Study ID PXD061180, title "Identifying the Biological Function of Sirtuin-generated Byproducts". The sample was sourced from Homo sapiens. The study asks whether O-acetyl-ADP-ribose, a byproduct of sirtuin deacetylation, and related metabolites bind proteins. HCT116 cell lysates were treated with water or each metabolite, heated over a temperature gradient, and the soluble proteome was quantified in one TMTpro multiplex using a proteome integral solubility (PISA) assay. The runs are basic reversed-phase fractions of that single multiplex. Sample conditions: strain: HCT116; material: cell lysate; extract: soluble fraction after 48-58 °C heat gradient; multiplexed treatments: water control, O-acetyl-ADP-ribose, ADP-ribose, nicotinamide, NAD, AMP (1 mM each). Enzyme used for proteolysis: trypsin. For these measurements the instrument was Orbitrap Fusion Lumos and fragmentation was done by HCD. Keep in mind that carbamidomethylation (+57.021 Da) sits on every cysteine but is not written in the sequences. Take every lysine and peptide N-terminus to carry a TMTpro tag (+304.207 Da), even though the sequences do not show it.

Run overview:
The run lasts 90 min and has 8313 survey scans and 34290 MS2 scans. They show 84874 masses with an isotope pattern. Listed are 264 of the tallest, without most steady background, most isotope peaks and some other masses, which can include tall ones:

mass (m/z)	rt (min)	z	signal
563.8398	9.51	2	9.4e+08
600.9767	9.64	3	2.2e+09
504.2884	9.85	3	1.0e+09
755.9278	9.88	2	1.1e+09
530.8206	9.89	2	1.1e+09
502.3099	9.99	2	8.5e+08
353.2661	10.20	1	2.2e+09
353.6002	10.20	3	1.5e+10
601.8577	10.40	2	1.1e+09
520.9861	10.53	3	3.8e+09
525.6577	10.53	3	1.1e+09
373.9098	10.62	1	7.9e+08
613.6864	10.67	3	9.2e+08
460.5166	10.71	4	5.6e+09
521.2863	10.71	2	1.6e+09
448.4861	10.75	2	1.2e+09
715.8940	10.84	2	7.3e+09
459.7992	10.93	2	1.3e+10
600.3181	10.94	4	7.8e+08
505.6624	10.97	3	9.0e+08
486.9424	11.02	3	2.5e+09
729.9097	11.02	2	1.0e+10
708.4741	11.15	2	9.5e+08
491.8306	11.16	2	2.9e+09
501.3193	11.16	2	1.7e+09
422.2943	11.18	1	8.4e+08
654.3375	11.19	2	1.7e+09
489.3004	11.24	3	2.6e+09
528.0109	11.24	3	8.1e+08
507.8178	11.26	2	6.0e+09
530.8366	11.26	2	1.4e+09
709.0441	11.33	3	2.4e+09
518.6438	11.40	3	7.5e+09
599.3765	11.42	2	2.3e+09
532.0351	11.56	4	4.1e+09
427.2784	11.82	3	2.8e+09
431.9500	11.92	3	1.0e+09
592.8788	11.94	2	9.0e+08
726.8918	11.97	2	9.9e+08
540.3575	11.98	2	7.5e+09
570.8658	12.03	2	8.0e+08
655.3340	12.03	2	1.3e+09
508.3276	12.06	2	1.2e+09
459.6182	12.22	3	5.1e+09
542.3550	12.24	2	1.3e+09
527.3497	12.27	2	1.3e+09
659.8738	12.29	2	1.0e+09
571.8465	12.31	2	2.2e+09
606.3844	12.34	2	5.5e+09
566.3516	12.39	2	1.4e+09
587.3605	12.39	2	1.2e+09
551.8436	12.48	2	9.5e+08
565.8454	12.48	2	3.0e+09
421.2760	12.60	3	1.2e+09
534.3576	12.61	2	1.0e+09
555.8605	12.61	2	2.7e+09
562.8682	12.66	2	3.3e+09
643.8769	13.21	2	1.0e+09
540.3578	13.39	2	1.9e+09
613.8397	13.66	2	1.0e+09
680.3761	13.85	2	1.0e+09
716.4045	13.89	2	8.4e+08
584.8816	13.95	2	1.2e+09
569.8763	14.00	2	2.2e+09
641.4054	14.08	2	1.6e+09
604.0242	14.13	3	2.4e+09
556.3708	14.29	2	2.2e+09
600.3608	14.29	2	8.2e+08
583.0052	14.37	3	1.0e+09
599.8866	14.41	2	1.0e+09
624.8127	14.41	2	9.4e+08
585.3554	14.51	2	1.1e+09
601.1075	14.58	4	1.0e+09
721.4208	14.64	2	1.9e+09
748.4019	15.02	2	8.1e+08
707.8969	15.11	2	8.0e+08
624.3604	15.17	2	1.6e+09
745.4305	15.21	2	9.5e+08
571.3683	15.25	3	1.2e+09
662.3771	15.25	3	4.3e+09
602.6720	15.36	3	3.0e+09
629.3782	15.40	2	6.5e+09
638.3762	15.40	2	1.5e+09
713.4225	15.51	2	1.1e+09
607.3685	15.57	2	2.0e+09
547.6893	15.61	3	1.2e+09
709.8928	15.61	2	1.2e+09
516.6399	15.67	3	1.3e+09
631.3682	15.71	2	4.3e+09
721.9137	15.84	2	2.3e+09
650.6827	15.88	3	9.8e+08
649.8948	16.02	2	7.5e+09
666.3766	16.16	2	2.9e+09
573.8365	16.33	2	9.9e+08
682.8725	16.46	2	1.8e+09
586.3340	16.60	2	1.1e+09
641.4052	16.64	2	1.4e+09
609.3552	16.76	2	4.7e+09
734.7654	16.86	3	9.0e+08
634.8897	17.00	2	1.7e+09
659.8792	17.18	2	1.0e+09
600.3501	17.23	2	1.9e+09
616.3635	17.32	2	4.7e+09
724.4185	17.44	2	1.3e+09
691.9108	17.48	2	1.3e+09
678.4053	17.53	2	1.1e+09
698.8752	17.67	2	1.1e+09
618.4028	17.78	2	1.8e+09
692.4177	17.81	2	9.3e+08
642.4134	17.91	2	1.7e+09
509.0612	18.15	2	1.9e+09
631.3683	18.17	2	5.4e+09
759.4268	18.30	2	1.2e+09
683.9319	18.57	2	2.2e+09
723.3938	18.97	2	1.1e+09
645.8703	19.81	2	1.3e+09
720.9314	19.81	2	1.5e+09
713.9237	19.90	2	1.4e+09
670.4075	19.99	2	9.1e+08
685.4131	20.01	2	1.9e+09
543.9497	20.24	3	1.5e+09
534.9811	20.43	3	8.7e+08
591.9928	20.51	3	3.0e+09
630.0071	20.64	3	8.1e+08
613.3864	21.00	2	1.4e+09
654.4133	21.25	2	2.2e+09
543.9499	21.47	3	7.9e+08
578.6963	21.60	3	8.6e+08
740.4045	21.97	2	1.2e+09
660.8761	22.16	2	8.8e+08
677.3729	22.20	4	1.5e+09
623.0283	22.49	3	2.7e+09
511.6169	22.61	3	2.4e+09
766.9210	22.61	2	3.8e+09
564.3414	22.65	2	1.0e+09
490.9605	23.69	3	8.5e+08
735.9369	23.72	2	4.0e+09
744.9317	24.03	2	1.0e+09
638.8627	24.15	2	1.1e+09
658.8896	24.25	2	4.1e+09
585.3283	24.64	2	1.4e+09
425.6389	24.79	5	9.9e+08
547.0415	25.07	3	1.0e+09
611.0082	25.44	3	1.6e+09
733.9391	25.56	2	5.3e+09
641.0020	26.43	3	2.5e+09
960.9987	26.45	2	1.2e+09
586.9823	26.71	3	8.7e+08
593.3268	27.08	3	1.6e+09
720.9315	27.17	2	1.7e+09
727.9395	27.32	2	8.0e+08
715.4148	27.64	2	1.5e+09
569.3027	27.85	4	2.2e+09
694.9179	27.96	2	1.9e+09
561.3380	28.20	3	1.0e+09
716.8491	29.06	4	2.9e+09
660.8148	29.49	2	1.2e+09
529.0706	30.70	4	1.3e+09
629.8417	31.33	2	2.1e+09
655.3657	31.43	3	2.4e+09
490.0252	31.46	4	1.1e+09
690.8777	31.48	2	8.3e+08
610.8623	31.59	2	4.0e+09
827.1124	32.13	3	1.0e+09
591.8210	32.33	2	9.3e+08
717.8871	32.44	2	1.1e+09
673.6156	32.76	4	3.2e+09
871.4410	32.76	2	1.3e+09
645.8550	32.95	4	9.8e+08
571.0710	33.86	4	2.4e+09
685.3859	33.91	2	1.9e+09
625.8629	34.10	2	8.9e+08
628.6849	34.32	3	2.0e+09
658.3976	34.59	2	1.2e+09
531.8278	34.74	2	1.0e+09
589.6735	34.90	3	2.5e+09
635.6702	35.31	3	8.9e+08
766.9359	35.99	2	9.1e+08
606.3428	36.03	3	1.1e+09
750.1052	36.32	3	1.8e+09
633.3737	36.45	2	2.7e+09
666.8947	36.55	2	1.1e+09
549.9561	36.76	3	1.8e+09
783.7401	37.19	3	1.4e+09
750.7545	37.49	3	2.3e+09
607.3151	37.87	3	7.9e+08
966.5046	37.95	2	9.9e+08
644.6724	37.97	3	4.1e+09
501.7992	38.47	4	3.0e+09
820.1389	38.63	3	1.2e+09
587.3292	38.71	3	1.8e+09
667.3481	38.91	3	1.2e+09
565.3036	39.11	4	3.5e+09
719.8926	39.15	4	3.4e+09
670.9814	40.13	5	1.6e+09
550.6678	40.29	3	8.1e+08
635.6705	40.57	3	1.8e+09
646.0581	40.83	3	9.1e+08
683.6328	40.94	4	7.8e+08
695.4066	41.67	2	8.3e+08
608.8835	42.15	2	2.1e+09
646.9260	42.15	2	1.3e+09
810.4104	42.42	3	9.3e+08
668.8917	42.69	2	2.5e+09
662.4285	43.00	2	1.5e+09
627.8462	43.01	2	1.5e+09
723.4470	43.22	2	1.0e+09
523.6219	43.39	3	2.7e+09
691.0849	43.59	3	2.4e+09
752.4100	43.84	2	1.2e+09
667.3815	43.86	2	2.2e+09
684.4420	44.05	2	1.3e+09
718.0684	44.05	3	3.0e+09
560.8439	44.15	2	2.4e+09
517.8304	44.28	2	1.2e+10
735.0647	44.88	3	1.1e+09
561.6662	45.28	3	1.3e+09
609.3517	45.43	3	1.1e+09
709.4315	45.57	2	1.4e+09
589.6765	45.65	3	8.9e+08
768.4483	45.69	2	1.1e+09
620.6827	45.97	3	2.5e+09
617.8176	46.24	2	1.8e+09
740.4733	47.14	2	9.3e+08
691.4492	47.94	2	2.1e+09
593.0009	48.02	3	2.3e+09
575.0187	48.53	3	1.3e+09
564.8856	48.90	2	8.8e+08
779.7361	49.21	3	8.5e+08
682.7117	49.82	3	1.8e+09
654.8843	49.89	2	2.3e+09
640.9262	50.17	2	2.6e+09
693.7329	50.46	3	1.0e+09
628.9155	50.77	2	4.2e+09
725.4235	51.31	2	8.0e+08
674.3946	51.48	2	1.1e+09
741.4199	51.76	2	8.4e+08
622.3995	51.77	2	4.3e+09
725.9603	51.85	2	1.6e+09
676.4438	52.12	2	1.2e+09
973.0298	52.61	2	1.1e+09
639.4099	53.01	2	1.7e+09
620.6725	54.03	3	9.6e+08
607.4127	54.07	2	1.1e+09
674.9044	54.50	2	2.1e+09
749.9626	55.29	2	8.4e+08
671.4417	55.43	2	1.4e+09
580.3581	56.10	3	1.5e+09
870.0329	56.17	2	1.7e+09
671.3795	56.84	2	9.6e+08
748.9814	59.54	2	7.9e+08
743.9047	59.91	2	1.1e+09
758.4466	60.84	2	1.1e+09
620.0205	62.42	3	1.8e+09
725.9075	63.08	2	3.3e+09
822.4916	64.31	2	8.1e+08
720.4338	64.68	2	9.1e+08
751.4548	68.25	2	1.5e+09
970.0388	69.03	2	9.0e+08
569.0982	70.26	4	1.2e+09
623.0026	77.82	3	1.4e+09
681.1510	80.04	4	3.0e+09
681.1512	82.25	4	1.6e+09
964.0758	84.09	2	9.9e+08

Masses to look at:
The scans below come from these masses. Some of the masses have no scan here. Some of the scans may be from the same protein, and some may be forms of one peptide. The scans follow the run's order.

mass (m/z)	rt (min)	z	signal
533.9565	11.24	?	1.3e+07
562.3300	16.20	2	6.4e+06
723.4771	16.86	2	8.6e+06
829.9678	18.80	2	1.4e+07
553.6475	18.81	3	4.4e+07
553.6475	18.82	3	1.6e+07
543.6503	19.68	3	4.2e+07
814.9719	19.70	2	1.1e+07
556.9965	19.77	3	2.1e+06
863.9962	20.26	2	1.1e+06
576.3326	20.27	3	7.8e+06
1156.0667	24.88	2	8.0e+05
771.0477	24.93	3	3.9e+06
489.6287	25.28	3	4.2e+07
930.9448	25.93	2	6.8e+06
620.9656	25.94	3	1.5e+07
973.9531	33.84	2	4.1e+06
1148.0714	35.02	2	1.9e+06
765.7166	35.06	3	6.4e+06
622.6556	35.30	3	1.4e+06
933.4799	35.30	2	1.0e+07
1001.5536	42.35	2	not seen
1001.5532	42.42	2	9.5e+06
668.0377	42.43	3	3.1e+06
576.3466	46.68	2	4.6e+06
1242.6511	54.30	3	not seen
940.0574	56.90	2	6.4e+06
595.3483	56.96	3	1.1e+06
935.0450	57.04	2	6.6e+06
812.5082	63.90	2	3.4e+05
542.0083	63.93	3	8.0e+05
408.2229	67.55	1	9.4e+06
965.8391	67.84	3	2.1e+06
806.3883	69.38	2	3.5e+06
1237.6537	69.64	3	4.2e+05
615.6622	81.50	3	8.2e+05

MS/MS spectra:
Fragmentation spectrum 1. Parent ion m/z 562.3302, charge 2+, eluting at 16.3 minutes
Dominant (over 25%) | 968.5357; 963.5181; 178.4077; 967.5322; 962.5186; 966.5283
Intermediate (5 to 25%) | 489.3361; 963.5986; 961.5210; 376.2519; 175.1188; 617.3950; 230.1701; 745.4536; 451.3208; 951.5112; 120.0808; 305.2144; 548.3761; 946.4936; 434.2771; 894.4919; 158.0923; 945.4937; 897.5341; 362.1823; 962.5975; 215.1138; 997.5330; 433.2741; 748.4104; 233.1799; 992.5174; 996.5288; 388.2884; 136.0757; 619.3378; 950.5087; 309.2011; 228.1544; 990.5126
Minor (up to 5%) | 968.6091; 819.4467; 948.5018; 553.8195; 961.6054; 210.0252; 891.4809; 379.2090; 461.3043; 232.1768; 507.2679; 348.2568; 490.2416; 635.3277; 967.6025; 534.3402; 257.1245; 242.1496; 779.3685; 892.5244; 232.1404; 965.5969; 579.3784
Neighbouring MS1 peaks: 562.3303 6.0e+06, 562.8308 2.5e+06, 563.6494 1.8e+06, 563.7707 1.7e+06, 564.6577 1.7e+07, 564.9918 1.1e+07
Peak identities: 120.08 is imm. F | 158.09 is y1-NH3 | 175.12 is y1 | 215.11 is y2-NH3 | 232.14 is y2 | 305.21 is intact tag | 348.26 is a1 | 362.18 is y3-NH3 | 376.25 is b1 | 379.21 is y3 | 489.34 is b2 | 490.24 is y4-NH3 | 507.27 is y4 | 553.82 is parent-NH3²⁺ | 617.40 is b3 | 635.33 is y5 | 745.45 is b4 | 748.41 is y6 | 892.52 is b5
Candidate peptides: {"AIQQFGR": 0.99}

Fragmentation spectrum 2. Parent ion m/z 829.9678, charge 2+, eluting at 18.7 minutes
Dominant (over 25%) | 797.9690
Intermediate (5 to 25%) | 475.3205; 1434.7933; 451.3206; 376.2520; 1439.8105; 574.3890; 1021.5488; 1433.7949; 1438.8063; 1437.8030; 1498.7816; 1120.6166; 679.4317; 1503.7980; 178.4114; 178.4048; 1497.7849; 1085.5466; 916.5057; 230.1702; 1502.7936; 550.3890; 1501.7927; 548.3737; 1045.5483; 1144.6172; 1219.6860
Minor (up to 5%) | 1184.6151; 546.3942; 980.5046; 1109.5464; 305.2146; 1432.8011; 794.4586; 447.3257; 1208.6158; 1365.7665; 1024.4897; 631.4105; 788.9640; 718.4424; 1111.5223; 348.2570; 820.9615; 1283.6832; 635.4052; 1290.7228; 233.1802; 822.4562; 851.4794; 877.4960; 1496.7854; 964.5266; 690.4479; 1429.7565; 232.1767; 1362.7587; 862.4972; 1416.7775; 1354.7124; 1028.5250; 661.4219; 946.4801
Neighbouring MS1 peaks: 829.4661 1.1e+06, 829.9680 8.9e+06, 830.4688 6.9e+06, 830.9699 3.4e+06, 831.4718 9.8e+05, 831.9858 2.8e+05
Peak identities: 305.21 is intact tag | 348.26 is a1 | 376.25 is b1 | 447.33 is a2 | 451.32 is y1 | 475.32 is b2 | 546.39 is a3 | 550.39 is y2 | 574.39 is b3 | 631.41 is b4 | 661.42 is y3-H2O | 679.43 is y3 | 690.45 is a5 | 718.44 is b5 | 794.46 is y4 | 797.97 is parent-CH4SO²⁺ | 820.96 is parent-H2O²⁺ | 877.50 is y5-CH4SO | 916.51 is b7-CH4SO | 964.53 is y6-CH4SO | 980.50 is b7 | 1021.55 is y7-CH4SO | 1028.53 is y6 | 1045.55 is b8-CH4SO | 1085.55 is y7 | 1109.55 is b8 | 1120.62 is y8-CH4SO | 1144.62 is b9-CH4SO | 1184.62 is y8 | 1208.62 is b9 | 1219.69 is y9-CH4SO | 1283.68 is y9
Candidate peptides: {"AVVGSM[Oxidation]DEVK": 0.99}

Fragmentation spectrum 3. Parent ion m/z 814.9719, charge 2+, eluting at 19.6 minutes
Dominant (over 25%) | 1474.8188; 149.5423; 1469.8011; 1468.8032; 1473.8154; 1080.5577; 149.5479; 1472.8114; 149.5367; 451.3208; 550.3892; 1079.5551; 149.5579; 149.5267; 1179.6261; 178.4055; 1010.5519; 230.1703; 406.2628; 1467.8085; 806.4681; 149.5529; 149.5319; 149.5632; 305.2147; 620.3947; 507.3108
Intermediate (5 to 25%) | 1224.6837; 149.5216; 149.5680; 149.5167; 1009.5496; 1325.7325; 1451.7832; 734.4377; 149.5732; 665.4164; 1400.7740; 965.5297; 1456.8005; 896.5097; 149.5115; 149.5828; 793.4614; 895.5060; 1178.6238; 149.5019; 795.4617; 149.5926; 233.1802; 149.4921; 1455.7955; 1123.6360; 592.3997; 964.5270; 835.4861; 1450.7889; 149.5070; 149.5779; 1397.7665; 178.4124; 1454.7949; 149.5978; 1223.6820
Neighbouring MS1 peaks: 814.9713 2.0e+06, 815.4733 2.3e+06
Peak identities: 305.21 is intact tag | 406.26 is b1 | 451.32 is y1 | 507.31 is b2 | 550.39 is y2 | 592.40 is a3 | 620.39 is b3 | 665.42 is y3 | 734.44 is b4 | 835.49 is b5 | 895.51 is y5 | 896.51 is y5 13C | 964.53 is b6 | 1009.55 is y6 | 1079.56 is b7 | 1178.62 is b8 | 1223.68 is y8
Candidate peptides: {"TTINTEDVK": 0.99}

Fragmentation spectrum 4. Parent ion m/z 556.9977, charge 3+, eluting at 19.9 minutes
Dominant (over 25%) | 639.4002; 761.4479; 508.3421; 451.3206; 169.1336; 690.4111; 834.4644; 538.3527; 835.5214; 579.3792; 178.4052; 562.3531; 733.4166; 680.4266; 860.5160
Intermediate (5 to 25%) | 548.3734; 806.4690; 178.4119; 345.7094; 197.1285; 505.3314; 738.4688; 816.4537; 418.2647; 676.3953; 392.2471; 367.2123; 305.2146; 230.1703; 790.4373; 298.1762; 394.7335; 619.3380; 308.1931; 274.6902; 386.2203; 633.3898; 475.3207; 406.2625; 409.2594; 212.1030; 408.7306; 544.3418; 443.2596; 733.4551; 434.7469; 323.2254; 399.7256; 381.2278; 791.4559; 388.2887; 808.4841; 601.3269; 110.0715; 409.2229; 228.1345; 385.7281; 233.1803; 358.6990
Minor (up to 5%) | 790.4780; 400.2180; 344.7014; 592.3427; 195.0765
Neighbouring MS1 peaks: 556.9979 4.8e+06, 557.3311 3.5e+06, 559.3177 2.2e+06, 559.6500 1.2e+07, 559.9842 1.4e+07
Peak identities: 298.18 is int TPV | 305.21 is intact tag | 392.25 is b1 | 409.26 is y5-H2O²⁺ | 418.26 is y5²⁺ | 451.32 is y1 | 505.33 is b2 | 538.35 is y2 | 544.34 is b3-H2O | 562.35 is b3 | 639.40 is y3 | 676.40 is b4 | 733.42 is b5 | 738.47 is y4 | 806.47 is a6 | 816.45 is b6-H2O | 834.46 is b6 | 835.52 is y5
Candidate peptides: {"SLGNGTPVTSK": 0.99}

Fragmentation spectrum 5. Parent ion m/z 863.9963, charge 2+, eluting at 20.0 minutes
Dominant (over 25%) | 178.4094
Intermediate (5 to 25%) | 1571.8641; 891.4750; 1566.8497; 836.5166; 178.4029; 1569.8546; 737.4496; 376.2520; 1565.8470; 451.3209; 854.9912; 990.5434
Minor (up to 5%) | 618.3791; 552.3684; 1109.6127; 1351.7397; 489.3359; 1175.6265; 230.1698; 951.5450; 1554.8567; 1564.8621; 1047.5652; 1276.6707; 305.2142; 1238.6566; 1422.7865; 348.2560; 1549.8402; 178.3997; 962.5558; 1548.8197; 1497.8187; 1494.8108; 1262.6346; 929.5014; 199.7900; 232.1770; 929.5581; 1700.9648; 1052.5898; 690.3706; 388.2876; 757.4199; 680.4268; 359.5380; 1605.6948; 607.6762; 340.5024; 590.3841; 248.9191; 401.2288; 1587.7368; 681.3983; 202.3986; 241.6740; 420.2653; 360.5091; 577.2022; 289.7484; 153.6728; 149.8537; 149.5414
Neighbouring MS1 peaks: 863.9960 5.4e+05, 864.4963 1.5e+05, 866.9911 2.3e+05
Peak identities: 305.21 is intact tag | 348.26 is a1 | 376.25 is b1 | 451.32 is y1 | 489.34 is b2 | 552.37 is y2 | 590.38 is a3 | 618.38 is b3 | 680.43 is y3 | 737.45 is y4 | 836.52 is y5 | 854.99 is parent-H2O²⁺ | 891.48 is b6 | 951.55 is y6 | 990.54 is b7 | 1047.57 is b8 | 1052.59 is y7 | 1109.61 is y8 | 1175.63 is b9 | 1238.66 is y9 | 1276.67 is b10 | 1351.74 is y10
Candidate peptides: {"ALEGTDVGQTK": 0.99}

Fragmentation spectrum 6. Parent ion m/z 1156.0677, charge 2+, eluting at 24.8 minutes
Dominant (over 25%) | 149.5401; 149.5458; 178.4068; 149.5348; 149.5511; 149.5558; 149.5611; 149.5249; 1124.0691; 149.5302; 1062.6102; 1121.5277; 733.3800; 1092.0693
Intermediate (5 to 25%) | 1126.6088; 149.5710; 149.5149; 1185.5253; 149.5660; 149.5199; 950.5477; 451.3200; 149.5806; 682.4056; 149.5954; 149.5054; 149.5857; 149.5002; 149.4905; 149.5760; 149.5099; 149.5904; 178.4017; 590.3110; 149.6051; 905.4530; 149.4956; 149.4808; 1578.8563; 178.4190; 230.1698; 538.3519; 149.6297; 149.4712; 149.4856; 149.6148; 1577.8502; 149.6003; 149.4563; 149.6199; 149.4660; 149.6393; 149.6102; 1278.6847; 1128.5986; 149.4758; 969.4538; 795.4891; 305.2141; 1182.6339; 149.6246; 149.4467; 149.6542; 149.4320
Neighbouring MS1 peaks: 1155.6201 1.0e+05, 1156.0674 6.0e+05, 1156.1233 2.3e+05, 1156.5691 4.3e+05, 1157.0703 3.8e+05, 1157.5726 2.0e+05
Peak identities: 305.21 is intact tag | 451.32 is y1 | 538.35 is y2 | 590.31 is b3-CH4SO | 682.41 is y4 | 795.49 is y5 | 905.45 is b6-CH4SO | 969.45 is b6 | 1062.61 is y8-CH4SO | 1121.53 is b8-CH4SO | 1124.07 is parent-CH4SO²⁺ | 1126.61 is y8 | 1185.53 is b8 | 1278.68 is y10-CH4SO
Candidate peptides: {"M[Oxidation]SDSLDTDPSM[Oxidation]LGSSK": 0.90}
Further peaks fit a co-eluting peptide: QNADPQAVTMPATETK (2+, m/z 1155.62): 733.38 is b4 | 950.55 is y6 | 1128.60 is b8 | 1182.63 is y8 | 1577.85 is y12

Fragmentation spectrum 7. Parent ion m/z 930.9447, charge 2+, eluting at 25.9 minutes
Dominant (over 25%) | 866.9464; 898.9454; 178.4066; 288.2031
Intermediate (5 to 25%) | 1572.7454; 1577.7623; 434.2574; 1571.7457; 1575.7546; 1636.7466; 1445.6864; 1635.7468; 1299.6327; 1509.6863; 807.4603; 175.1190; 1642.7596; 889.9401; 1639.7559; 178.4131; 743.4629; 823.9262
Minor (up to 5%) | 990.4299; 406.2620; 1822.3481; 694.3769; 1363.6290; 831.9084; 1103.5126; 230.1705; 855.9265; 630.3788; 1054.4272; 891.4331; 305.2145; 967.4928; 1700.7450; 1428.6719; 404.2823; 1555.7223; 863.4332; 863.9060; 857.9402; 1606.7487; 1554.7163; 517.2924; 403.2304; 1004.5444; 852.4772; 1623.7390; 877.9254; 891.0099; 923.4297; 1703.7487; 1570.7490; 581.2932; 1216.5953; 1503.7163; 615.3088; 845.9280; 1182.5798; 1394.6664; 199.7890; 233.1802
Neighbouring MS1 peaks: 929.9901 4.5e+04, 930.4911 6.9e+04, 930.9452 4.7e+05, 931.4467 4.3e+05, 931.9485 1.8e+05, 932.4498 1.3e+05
Peak identities: 175.12 is y1 | 288.20 is y2 | 305.21 is intact tag | 403.23 is y3 | 406.26 is a1 | 434.26 is b1 | 517.29 is b2-CH4SO | 581.29 is b2 | 615.31 is y5-CH4SO | 630.38 is b3-CH4SO | 694.38 is b3 | 743.46 is b4-CH4SO | 807.46 is b4 | 898.95 is parent-CH4SO²⁺ | 967.49 is b5 | 990.43 is y8-CH4SO | 1004.54 is b6-CH4SO | 1054.43 is y8 | 1103.51 is y9-CH4SO | 1182.58 is b7 | 1216.60 is y10-CH4SO | 1363.63 is y11-CH4SO | 1394.67 is b9-CH4SO | 1509.69 is b10-CH4SO
Candidate peptides: {"EM[Oxidation]LICTNM[Oxidation]EDLR": 0.99}

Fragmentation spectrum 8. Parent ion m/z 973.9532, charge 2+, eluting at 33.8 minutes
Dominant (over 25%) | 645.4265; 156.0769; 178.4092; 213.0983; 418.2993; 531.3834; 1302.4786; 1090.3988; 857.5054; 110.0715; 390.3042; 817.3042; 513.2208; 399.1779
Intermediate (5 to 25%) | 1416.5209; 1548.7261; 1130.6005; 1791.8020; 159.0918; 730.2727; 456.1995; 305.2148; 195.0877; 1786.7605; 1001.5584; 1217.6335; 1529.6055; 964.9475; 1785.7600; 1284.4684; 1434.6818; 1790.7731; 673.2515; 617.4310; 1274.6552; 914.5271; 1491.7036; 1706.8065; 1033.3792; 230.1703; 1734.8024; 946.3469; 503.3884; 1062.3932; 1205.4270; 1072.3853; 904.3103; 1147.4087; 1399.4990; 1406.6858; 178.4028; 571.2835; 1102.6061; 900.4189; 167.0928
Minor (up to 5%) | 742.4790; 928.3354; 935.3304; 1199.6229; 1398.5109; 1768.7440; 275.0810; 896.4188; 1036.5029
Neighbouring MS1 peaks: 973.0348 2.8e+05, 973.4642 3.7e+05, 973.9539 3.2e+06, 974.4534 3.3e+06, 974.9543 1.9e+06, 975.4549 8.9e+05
Peak identities: 110.07 is imm. H | 156.08 is y1 | 159.09 is imm. W | 195.09 is y2-H2O | 213.10 is y2 | 275.08 is int GCG | 305.21 is intact tag | 390.30 is a1 | 399.18 is y3 | 418.30 is b1 | 456.20 is y4 | 503.39 is a2 | 513.22 is y5 | 531.38 is b2 | 617.43 is a3 | 645.43 is b3 | 673.25 is y6 | 730.27 is y7 | 742.48 is b4 | 817.30 is y8 | 857.51 is b5 | 914.53 is b6 | 928.34 is y9-H2O | 946.35 is y9 | 964.95 is parent-H2O²⁺ | 1001.56 is b7 | 1033.38 is y10 | 1072.39 is y11-H2O | 1090.40 is y11 | 1102.61 is a8 | 1130.60 is b8 | 1199.62 is b9-H2O | 1205.43 is y12 | 1217.63 is b9 | 1274.66 is b10 | 1284.47 is y13-H2O | 1302.48 is y13 | 1398.51 is y14-H2O | 1399.50 is y14-NH3 | 1406.69 is a11 | 1416.52 is y14 | 1434.68 is b11 | 1491.70 is b12 | 1529.61 is y15 | 1548.73 is b13 | 1706.81 is a14 | 1734.80 is b14
Candidate peptides: {"LINPDGSESGCGGWGH": 0.99}

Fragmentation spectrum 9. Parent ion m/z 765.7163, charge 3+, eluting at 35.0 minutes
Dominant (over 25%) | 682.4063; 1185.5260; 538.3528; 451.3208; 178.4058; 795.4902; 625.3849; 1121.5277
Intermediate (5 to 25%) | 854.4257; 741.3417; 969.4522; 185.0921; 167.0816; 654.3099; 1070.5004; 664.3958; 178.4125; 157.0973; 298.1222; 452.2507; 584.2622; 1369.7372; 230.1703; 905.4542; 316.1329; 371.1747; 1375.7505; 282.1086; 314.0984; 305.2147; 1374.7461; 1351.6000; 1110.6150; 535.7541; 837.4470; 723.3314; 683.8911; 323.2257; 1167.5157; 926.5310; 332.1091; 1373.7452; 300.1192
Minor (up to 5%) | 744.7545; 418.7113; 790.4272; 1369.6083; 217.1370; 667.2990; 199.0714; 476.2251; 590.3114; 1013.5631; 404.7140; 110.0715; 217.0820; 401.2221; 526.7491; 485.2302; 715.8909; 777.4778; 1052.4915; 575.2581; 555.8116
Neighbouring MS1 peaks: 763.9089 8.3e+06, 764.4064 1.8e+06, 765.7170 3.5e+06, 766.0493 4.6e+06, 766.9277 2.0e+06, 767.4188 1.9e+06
Against scan 6, this peptide measures about 15.99 Da lighter. Shared peaks include that scan's b6, b8, y1, y2, y4 and y5. Moved by the same mass: scan 6's y8 to 1110.62.
Peak identities: 157.10 is int PS-CO | 167.08 is int PS-H2O | 185.09 is int PS | 199.07 is int DT-H2O | 217.08 is int DT | 282.11 is int DPS-H2O | 298.12 is int PSM-H2O | 300.12 is int DPS | 305.21 is intact tag | 314.10 is int DTD-H2O | 316.13 is int PSM | 332.11 is int DTD | 451.32 is y1 | 452.25 is b1 | 538.35 is y2 | 555.81 is y8²⁺ | 590.31 is b3-CH4SO | 625.38 is y3 | 654.31 is b3 | 664.40 is y4-H2O | 682.41 is y4 | 723.33 is b4-H2O | 741.34 is b4 | 777.48 is y5-H2O | 790.43 is b5-CH4SO | 795.49 is y5 | 854.43 is b5 | 905.45 is b6-CH4SO | 926.53 is y6 | 969.45 is b6 | 1013.56 is y7 | 1052.49 is b7-H2O | 1070.50 is b7 | 1110.62 is y8 | 1121.53 is b8-CH4SO | 1167.52 is b8-H2O | 1185.53 is b8 | 1351.60 is b10-H2O | 1369.61 is b10
Candidate peptides: {"M[Oxidation]SDSLDTDPSMLGSSK": 0.99}

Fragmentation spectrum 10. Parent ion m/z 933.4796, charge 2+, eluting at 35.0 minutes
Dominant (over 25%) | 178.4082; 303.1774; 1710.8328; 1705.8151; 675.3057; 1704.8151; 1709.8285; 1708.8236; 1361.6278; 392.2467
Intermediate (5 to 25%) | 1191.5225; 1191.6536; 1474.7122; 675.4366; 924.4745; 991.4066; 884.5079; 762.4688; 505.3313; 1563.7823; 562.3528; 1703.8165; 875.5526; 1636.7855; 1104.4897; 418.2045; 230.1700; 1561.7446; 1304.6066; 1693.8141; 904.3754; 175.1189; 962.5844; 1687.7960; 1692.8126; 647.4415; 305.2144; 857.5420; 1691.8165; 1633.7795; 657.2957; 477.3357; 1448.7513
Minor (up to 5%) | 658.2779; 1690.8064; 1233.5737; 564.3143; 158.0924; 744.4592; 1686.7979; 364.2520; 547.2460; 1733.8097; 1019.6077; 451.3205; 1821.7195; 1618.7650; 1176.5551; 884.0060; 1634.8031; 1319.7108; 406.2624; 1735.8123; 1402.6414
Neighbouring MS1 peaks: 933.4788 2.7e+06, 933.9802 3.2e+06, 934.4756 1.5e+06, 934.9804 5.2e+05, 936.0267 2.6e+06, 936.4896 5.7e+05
Peak identities: 158.09 is y1-NH3 | 175.12 is y1 | 303.18 is y3 | 305.21 is intact tag | 364.25 is a1 | 392.25 is b1 | 418.20 is y4 | 477.34 is a2 | 505.33 is b2 | 547.25 is y5 | 562.35 is b3 | 647.44 is a4 | 657.30 is y6-H2O | 658.28 is y6-NH3 | 675.31 is y6 | 675.44 is b4 | 744.46 is b5-H2O | 762.47 is b5 | 857.54 is b6-H2O | 875.55 is b6 | 904.38 is y9 | 924.47 is parent-H2O²⁺ | 962.58 is b7 | 991.41 is y10 | 1019.61 is b8 | 1104.49 is y11 | 1191.52 is y12 | 1191.65 is b10 | 1304.61 is y13 | 1319.71 is b11 | 1361.63 is y14 | 1448.75 is b12 | 1474.71 is y15 | 1563.78 is b13
Candidate peptides: {"SLGLSLSGGDQEDAGR": 0.99}

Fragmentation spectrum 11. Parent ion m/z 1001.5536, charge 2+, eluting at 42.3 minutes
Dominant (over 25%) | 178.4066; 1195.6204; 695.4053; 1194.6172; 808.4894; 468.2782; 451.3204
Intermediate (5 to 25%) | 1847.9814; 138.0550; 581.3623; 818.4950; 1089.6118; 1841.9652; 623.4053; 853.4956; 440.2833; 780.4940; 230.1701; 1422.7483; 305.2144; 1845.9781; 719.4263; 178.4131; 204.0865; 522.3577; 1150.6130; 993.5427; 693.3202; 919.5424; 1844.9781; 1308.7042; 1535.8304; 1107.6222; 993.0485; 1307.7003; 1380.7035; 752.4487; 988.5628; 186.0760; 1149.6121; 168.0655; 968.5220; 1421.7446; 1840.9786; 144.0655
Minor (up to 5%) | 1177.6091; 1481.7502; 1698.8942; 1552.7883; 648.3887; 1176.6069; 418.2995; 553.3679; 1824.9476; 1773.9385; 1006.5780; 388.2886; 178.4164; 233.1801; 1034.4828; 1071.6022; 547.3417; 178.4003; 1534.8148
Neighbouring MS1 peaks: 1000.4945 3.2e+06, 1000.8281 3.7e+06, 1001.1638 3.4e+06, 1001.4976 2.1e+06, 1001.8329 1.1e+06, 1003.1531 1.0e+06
Peak identities: 305.21 is intact tag | 440.28 is a1 | 451.32 is y1 | 468.28 is b1 | 522.36 is y2 | 553.37 is a2 | 581.36 is b2 | 623.41 is y3 | 695.41 is b3 | 752.45 is y4 | 780.49 is a4 | 808.49 is b4 | 853.50 is y5 | 968.52 is y6 | 993.05 is parent-NH3²⁺ | 993.54 is parent-NH3²⁺ 13C | 1149.61 is b7 | 1176.61 is y8-H2O | 1177.61 is y8-H2O 13C | 1194.62 is y8 | 1195.62 is y8 13C | 1307.70 is y9 | 1308.70 is y9 13C | 1421.74 is y10
Candidate peptides: {"YINLPEDTETAK": 0.99}

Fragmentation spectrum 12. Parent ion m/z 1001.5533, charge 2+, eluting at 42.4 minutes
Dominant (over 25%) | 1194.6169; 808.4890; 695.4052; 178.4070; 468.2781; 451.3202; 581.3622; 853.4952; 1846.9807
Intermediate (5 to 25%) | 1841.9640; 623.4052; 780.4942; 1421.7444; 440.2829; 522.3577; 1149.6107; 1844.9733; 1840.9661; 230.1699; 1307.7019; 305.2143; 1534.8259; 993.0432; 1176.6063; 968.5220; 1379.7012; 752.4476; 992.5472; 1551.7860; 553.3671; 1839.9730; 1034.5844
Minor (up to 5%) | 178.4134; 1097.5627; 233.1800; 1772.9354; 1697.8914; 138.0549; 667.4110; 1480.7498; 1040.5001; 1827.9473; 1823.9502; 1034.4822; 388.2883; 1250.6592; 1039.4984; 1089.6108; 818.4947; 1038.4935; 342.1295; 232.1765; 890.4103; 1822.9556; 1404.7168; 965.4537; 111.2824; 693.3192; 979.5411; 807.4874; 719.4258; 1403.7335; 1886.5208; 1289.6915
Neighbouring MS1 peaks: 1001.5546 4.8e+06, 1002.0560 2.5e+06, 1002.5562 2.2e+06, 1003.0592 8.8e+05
The same precursor as scan 11 and at about the same time. Shared peaks include that scan's y2, y3, y4, y5, y6, y8, y9 and y10.
Peak identities: 305.21 is intact tag | 342.13 is int PED | 440.28 is a1 | 451.32 is y1 | 468.28 is b1 | 522.36 is y2 | 553.37 is a2 | 581.36 is b2 | 623.41 is y3 | 667.41 is a3 | 695.41 is b3 | 752.45 is y4 | 780.49 is a4 | 808.49 is b4 | 853.50 is y5 | 968.52 is y6 | 992.55 is parent-H2O²⁺ | 993.04 is parent-NH3²⁺ | 1034.58 is b6 | 1097.56 is y7 | 1149.61 is b7 | 1176.61 is y8-H2O | 1194.62 is y8 | 1250.66 is b8 | 1289.69 is y9-H2O | 1307.70 is y9 | 1379.70 is b9 | 1403.73 is y10-H2O | 1404.72 is y10-NH3 | 1421.74 is y10 | 1480.75 is b10 | 1534.83 is y11 | 1551.79 is b11
Candidate peptides: {"YINLPEDTETAK": 0.99}

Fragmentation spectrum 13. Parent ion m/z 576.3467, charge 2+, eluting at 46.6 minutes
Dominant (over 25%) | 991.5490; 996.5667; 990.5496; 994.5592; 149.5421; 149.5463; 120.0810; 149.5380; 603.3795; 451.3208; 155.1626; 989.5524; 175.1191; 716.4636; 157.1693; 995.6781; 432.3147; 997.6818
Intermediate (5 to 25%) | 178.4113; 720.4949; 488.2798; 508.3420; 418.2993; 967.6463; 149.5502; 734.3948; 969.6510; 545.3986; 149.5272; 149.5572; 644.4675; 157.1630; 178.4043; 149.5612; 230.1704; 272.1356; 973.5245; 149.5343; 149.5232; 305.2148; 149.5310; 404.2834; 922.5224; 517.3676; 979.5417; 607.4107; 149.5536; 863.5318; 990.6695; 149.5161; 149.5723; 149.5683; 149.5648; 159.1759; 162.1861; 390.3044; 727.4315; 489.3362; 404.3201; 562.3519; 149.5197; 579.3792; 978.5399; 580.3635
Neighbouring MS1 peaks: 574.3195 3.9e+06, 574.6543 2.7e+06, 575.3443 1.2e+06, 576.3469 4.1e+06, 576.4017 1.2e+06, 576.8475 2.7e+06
Peak identities: 120.08 is imm. F | 175.12 is y1 | 272.14 is y2-NH3 | 305.21 is intact tag | 390.30 is a1 | 418.30 is b1 | 489.34 is b2 | 603.38 is b3 | 716.46 is b4 | 734.39 is y6 | 863.53 is b5
Candidate peptides: {"IANLFNR": 0.70, "none of these": 0.30}

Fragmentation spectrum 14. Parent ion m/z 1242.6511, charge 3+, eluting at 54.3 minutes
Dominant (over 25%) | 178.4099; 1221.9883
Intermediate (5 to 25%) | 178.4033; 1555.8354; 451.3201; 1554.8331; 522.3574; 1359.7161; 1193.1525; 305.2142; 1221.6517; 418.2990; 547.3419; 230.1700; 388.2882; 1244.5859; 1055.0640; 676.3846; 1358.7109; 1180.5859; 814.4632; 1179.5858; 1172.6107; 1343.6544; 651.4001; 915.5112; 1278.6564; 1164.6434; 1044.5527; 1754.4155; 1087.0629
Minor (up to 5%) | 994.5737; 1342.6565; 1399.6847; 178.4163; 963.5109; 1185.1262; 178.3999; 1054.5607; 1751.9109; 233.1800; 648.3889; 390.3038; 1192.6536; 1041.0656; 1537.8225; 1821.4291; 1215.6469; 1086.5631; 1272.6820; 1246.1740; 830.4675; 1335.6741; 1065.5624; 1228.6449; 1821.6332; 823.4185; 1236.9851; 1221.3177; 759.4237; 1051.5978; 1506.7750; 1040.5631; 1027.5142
Peak identities: 305.21 is intact tag | 390.30 is a1 | 418.30 is b1 | 451.32 is y1 | 522.36 is y2 | 547.34 is b2 | 648.39 is a3 | 651.40 is y3 | 676.38 is b3 | 759.42 is b4-CH4SO | 814.46 is y4 | 823.42 is b4 | 915.51 is y5 | 963.51 is b6-CH4SO | 1027.51 is b6 | 1044.55 is y6 | 1086.56 is b14²⁺ | 1087.06 is b14²⁺ 13C | 1172.61 is y7 | 1179.59 is b8-CH4SO | 1180.59 is b8-CH4SO 13C | 1192.65 is y16²⁺ | 1221.32 is parent-CH4SO³⁺ | 1221.65 is parent-CH4SO³⁺ 13C | 1221.99 is parent-CH4SO³⁺ 13C2 | 1236.99 is parent-NH3³⁺ | 1278.66 is b9-CH4SO | 1335.67 is b10-CH4SO | 1342.66 is b9 | 1343.65 is b9 13C | 1358.71 is y9 | 1359.72 is y9 13C | 1399.68 is b10 | 1554.83 is y11 | 1555.84 is y11 13C
Candidate peptides: {"LEEM[Oxidation]GFTDVGPENKPVSVQETYEAK": 0.99}

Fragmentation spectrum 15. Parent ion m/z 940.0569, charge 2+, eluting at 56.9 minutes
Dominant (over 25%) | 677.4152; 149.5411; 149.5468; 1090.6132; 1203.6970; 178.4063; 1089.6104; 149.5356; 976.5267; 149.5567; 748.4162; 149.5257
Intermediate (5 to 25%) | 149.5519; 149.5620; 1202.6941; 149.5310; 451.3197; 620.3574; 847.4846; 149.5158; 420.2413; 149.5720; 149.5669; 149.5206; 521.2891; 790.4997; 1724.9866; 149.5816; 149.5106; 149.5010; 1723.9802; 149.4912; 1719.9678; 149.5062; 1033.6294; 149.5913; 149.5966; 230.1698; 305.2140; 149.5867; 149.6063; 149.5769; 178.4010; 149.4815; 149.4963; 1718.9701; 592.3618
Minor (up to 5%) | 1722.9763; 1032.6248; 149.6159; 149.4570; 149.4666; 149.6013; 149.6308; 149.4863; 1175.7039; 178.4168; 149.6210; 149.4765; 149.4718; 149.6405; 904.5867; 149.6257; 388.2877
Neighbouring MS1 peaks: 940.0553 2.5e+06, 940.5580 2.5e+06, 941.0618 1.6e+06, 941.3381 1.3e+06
Peak identities: 305.21 is intact tag | 420.24 is b1 | 451.32 is y1 | 521.29 is b2 | 592.36 is a3 | 620.36 is b3 | 677.42 is y3 | 748.42 is b4 | 790.50 is y4 | 847.48 is b5 | 976.53 is b6 | 1032.62 is y6 | 1089.61 is b7 | 1202.69 is b8
Candidate peptides: {"DTVQVELIPEK": 0.99}

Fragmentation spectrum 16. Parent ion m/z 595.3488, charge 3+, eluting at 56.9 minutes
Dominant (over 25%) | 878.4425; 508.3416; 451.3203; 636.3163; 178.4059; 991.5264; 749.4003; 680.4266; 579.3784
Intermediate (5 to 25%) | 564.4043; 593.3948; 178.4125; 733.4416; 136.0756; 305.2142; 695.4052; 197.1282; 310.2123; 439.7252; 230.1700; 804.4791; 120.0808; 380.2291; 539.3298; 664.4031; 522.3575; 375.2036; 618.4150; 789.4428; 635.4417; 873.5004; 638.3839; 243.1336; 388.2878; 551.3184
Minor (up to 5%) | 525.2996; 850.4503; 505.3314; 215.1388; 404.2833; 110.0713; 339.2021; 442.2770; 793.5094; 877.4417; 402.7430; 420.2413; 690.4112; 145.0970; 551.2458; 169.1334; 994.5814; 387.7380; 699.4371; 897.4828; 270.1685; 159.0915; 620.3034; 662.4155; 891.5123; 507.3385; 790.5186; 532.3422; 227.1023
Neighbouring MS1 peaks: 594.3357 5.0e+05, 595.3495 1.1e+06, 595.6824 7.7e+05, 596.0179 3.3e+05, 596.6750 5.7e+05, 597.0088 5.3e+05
Peak identities: 197.13 is int LT-H2O | 215.14 is int LT | 243.13 is int EI | 305.21 is intact tag | 420.24 is b1 | 451.32 is y1 | 508.34 is y2 | 579.38 is y3 | 636.32 is b3 | 662.42 is y4-H2O | 680.43 is y4 | 749.40 is b4 | 793.51 is y5 | 850.45 is a5 | 878.44 is b5 | 991.53 is b6
Candidate peptides: {"DSEIELLTAGK": 0.99}

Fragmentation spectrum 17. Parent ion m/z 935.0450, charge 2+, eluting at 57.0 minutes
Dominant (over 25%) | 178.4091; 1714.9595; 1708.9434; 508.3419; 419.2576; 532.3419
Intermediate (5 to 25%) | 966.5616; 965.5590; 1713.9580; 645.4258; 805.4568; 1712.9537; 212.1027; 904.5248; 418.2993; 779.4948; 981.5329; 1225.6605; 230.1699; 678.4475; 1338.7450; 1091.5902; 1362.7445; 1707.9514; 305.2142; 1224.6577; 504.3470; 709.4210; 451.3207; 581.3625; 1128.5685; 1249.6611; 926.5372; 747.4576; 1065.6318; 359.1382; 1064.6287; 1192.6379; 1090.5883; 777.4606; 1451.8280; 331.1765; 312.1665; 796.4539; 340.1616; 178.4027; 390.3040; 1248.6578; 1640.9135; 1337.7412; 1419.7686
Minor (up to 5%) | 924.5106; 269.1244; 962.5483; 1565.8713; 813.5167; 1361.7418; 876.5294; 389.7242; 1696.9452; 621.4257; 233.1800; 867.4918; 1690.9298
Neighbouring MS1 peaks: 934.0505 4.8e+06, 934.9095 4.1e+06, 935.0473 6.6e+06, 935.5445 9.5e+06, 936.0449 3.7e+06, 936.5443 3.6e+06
Peak identities: 305.21 is intact tag | 419.26 is b1 | 451.32 is y1 | 504.35 is a2 | 508.34 is y2 | 532.34 is b2 | 621.43 is y3 | 645.43 is b3 | 678.45 is y4 | 777.46 is a4 | 779.49 is y5 | 805.46 is b4 | 876.53 is a5 | 904.52 is b5 | 926.54 is parent-NH3²⁺ | 965.56 is y7 | 966.56 is y7 13C | 1064.63 is y8 | 1065.63 is y8 13C | 1090.59 is b7 | 1224.66 is y9 | 1225.66 is y9 13C | 1248.66 is b9 | 1249.66 is b9 13C | 1337.74 is y10 | 1361.74 is b10
Candidate peptides: {"NILCVGETGIGK": 0.70, "NILCVGETGLGK": 0.25}
Leucine and isoleucine cannot be told apart here.

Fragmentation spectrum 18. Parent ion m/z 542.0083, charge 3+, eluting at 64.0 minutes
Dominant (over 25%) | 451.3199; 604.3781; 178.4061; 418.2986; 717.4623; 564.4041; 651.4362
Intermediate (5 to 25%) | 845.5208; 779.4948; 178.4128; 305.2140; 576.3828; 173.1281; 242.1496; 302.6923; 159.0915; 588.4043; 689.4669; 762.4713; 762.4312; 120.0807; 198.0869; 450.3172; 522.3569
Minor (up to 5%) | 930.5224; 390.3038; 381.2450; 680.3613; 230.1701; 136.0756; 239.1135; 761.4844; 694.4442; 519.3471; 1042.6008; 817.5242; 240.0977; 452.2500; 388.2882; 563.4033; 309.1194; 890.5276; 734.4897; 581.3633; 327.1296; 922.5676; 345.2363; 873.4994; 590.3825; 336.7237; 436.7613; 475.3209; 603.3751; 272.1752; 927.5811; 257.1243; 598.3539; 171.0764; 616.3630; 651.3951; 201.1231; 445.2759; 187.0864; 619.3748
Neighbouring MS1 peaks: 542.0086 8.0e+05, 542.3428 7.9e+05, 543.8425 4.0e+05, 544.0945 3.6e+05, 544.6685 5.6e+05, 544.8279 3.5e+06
Peak identities: 159.09 is imm. W | 173.13 is int SI-CO | 201.12 is int SI | 242.15 is int LQ | 257.12 is int QQ | 305.21 is intact tag | 381.25 is y4-H2O²⁺ | 390.30 is a1 | 418.30 is b1 | 445.28 is y5-H2O²⁺ | 451.32 is y1 | 564.40 is y2 | 576.38 is a2 | 604.38 is b2 | 651.44 is y3 | 689.47 is a3 | 717.46 is b3 | 761.48 is y4-H2O | 762.47 is y4-NH3 | 779.49 is y4 | 817.52 is a4 | 845.52 is b4 | 890.53 is y5-NH3 | 1042.60 is b6-H2O
Candidate peptides: {"LWLQQSIK": 0.99}

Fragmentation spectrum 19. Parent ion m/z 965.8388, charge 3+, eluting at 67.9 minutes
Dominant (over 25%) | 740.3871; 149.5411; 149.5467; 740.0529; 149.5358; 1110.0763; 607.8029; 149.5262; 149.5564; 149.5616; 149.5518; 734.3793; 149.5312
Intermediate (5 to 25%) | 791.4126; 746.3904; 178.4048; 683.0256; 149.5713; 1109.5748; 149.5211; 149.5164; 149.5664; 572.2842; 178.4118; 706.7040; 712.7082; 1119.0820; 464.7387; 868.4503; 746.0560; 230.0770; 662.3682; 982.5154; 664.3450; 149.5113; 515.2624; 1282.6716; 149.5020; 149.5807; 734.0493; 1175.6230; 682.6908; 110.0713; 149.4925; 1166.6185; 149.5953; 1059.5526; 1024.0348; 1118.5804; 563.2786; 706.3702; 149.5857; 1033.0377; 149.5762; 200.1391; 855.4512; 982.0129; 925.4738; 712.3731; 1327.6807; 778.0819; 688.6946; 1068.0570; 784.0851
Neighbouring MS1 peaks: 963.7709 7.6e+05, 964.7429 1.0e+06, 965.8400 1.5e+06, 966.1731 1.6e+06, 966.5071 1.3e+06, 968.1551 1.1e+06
Peak identities: 110.07 is imm. H | 464.74 is b5²⁺ | 515.26 is b6²⁺ | 563.28 is b7-H2O²⁺ | 572.28 is b7²⁺ | 607.80 is b8²⁺ | 662.37 is b3 | 664.35 is b9²⁺ | 734.38 is b11-H2O²⁺ | 791.41 is b4 | 868.45 is b13²⁺ | 925.47 is b15²⁺ | 982.01 is b16²⁺ | 982.52 is b16²⁺ 13C | 1059.55 is b18-NH3²⁺ | 1068.06 is b18²⁺ | 1109.57 is b19-H2O²⁺ | 1110.08 is b19-NH3²⁺ | 1118.58 is b19²⁺ | 1119.08 is b19²⁺ 13C | 1166.62 is b20-NH3²⁺ | 1327.68 is b9
Candidate peptides: {"VEEEHTNAIGTLHGGLTATLVDNIS": 0.99}

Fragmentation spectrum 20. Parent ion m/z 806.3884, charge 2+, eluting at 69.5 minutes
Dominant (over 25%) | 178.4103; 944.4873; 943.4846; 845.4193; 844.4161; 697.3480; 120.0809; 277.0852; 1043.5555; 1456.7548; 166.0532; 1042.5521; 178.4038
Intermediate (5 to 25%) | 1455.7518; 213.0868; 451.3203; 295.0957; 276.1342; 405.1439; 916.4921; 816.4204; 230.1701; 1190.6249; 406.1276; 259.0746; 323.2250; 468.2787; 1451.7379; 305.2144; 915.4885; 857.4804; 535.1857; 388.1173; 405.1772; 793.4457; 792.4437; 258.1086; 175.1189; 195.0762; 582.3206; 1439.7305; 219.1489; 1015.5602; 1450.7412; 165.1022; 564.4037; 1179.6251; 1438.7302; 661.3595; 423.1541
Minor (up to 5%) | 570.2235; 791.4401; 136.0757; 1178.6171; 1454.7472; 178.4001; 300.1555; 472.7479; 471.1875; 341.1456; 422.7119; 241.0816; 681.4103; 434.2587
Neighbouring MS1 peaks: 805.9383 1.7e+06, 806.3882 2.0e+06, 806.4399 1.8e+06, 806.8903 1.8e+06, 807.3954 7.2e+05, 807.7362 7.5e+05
Peak identities: 120.08 is imm. F | 136.08 is imm. Y | 166.05 is y1 | 277.09 is y2-H2O | 295.10 is y2 | 305.21 is intact tag | 405.14 is y3-H2O | 405.18 is int FQE | 406.13 is y3-NH3 | 423.15 is y3 | 468.28 is b1 | 570.22 is y4 | 582.32 is b2 | 697.35 is b3 | 816.42 is a4 | 844.42 is b4 | 845.42 is b4 13C | 915.49 is a5 | 943.48 is b5 | 944.49 is b5 13C | 1042.55 is b6
Candidate peptides: {"YNDFVVFQEM[Oxidation]": 0.99}

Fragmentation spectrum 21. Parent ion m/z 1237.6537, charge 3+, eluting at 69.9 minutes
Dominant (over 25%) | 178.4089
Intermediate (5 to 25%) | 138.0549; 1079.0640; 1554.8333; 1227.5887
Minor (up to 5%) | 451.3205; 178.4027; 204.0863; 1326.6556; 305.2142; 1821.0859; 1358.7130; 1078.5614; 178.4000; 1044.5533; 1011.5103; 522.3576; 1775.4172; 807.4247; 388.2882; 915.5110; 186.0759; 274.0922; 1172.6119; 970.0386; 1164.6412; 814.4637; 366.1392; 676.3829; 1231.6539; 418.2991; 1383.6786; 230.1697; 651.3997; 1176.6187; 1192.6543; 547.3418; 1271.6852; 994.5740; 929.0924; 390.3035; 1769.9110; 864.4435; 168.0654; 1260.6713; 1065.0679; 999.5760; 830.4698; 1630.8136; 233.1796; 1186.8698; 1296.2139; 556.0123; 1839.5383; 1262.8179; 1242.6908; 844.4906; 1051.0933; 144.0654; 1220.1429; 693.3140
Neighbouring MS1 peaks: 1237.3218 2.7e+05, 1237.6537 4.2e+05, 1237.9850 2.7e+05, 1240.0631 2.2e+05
Peak identities: 305.21 is intact tag | 390.30 is a1 | 418.30 is b1 | 451.32 is y1 | 522.36 is y2 | 547.34 is b2 | 651.40 is y3 | 676.38 is b3 | 807.42 is b4 | 814.46 is y4 | 864.44 is b5 | 915.51 is y5 | 1011.51 is b6 | 1044.55 is y6 | 1051.09 is y13²⁺ | 1078.56 is b14²⁺ | 1079.06 is b14²⁺ 13C | 1172.61 is y7 | 1176.62 is b16²⁺ | 1192.65 is y16²⁺ | 1220.14 is b17²⁺ | 1227.59 is b8 | 1231.65 is parent-NH3³⁺ | 1260.67 is b18-H2O²⁺ | 1271.69 is y8 | 1326.66 is b9 | 1358.71 is y9 | 1383.68 is b10 | 1554.83 is y11
Candidate peptides: {"LEEMGFTDVGPENKPVSVQETYEAK selected as M+1": 0.99}

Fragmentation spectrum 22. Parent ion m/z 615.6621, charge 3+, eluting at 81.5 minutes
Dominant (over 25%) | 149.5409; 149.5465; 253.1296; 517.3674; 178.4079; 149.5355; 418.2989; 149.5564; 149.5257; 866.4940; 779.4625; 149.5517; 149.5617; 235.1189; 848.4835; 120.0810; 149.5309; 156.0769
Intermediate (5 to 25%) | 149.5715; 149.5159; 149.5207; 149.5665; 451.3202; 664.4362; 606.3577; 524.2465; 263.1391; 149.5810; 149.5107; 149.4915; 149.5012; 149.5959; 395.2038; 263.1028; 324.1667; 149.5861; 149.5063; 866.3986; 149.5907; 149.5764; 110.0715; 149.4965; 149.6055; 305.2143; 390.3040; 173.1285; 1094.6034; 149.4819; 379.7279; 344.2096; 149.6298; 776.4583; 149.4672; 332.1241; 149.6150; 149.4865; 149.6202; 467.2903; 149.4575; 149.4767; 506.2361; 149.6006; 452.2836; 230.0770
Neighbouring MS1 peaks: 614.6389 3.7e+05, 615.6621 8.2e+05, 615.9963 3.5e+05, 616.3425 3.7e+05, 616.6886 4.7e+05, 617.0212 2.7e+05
Peak identities: 110.07 is imm. H | 120.08 is imm. F | 156.08 is y1 | 235.12 is y2-H2O | 253.13 is y2 | 305.21 is intact tag | 324.17 is y3 | 390.30 is a1 | 395.20 is y4 | 418.30 is b1 | 506.24 is y5-H2O | 517.37 is b2 | 524.25 is y5 | 664.44 is b3 | 779.46 is b4 | 848.48 is b5-H2O | 866.40 is y8 | 866.49 is b5 | 1094.60 is b7
Candidate peptides: {"IVFDSIDNLEAAPH": 0.99}

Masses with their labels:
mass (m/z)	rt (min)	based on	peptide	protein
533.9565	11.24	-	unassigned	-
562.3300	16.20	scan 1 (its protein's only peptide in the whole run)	AIQQFGR	SBNO1 (or a close relative) (rests on one peptide)
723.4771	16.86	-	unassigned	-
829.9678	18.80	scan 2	AVVGSM[Oxidation]DEVK	SEPTIN10
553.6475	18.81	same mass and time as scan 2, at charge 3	AVVGSM[Oxidation]DEVK	SEPTIN10
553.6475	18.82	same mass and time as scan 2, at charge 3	AVVGSM[Oxidation]DEVK	SEPTIN10
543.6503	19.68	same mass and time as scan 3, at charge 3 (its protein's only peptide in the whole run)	TTINTEDVK	CENPS (rests on one peptide)
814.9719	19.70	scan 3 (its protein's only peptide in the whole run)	TTINTEDVK	CENPS (rests on one peptide)
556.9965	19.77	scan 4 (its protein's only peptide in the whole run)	SLGNGTPVTSK	ERMP1 (rests on one peptide)
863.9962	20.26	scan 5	ALEGTDVGQTK	UNC45A
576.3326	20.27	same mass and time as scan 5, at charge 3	ALEGTDVGQTK	UNC45A
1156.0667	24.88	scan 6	M[Oxidation]SDSLDTDPSM[Oxidation]LGSSK	RAB3B
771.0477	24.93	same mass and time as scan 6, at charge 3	M[Oxidation]SDSLDTDPSM[Oxidation]LGSSK	RAB3B
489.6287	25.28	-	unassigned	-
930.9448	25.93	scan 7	EM[Oxidation]LICTNM[Oxidation]EDLR	SEPTIN10
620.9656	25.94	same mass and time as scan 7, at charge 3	EM[Oxidation]LICTNM[Oxidation]EDLR	SEPTIN10
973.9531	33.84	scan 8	LINPDGSESGCGGWGH	NAGK
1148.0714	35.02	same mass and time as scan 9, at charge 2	M[Oxidation]SDSLDTDPSMLGSSK	RAB3B
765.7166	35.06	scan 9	M[Oxidation]SDSLDTDPSMLGSSK	RAB3B
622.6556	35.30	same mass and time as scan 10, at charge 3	SLGLSLSGGDQEDAGR	NAGK
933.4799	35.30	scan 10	SLGLSLSGGDQEDAGR	NAGK
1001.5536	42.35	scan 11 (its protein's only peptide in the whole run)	YINLPEDTETAK	ASH2L (rests on one peptide)
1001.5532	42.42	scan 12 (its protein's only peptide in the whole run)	YINLPEDTETAK	ASH2L (rests on one peptide)
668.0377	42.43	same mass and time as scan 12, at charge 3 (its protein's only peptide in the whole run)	YINLPEDTETAK	ASH2L (rests on one peptide)
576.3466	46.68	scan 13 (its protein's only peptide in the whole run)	IANLFNR (uncertain)	LCP1, if the peptide is right (rests on one peptide)
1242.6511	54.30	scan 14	LEEM[Oxidation]GFTDVGPENKPVSVQETYEAK	SEPTIN10
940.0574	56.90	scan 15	DTVQVELIPEK	SNX8
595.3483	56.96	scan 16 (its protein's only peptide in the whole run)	DSEIELLTAGK	MDN1 (rests on one peptide)
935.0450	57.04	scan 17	NILCVGETGIGK (I or L uncertain)	SEPTIN10 (or a close relative)
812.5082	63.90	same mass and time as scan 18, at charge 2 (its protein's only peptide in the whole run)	LWLQQSIK	E2F5 (rests on one peptide)
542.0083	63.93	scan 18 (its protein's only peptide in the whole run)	LWLQQSIK	E2F5 (rests on one peptide)
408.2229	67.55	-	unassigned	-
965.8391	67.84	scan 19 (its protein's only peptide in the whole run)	VEEEHTNAIGTLHGGLTATLVDNIS	ACOT13 (rests on one peptide)
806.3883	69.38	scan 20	YNDFVVFQEM[Oxidation]	SNX8
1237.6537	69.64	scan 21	LEEMGFTDVGPENKPVSVQETYEAK selected as M+1	SEPTIN10
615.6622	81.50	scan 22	IVFDSIDNLEAAPH	NAGK

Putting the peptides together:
- Scans 2, 7, 14, 17 and 21: 4 peptides of Septin-10 (SEPTIN10, Q9P0V9). These scans cover residues 68-79, 260-269, 300-311 and 327-351 of its 454 residues. 1 of the peptides could also come from a close relative.
- Scans 8, 10 and 22: 3 peptides of N-acetyl-D-glucosamine kinase (NAGK, Q9UJ70). These scans cover residues 70-85, 133-148 and 166-179 of its 344 residues.
- Scans 15 and 20: 2 peptides of Sorting nexin-8 (SNX8, Q9Y5X2). These scans cover residues 75-85 and 110-119 of its 465 residues.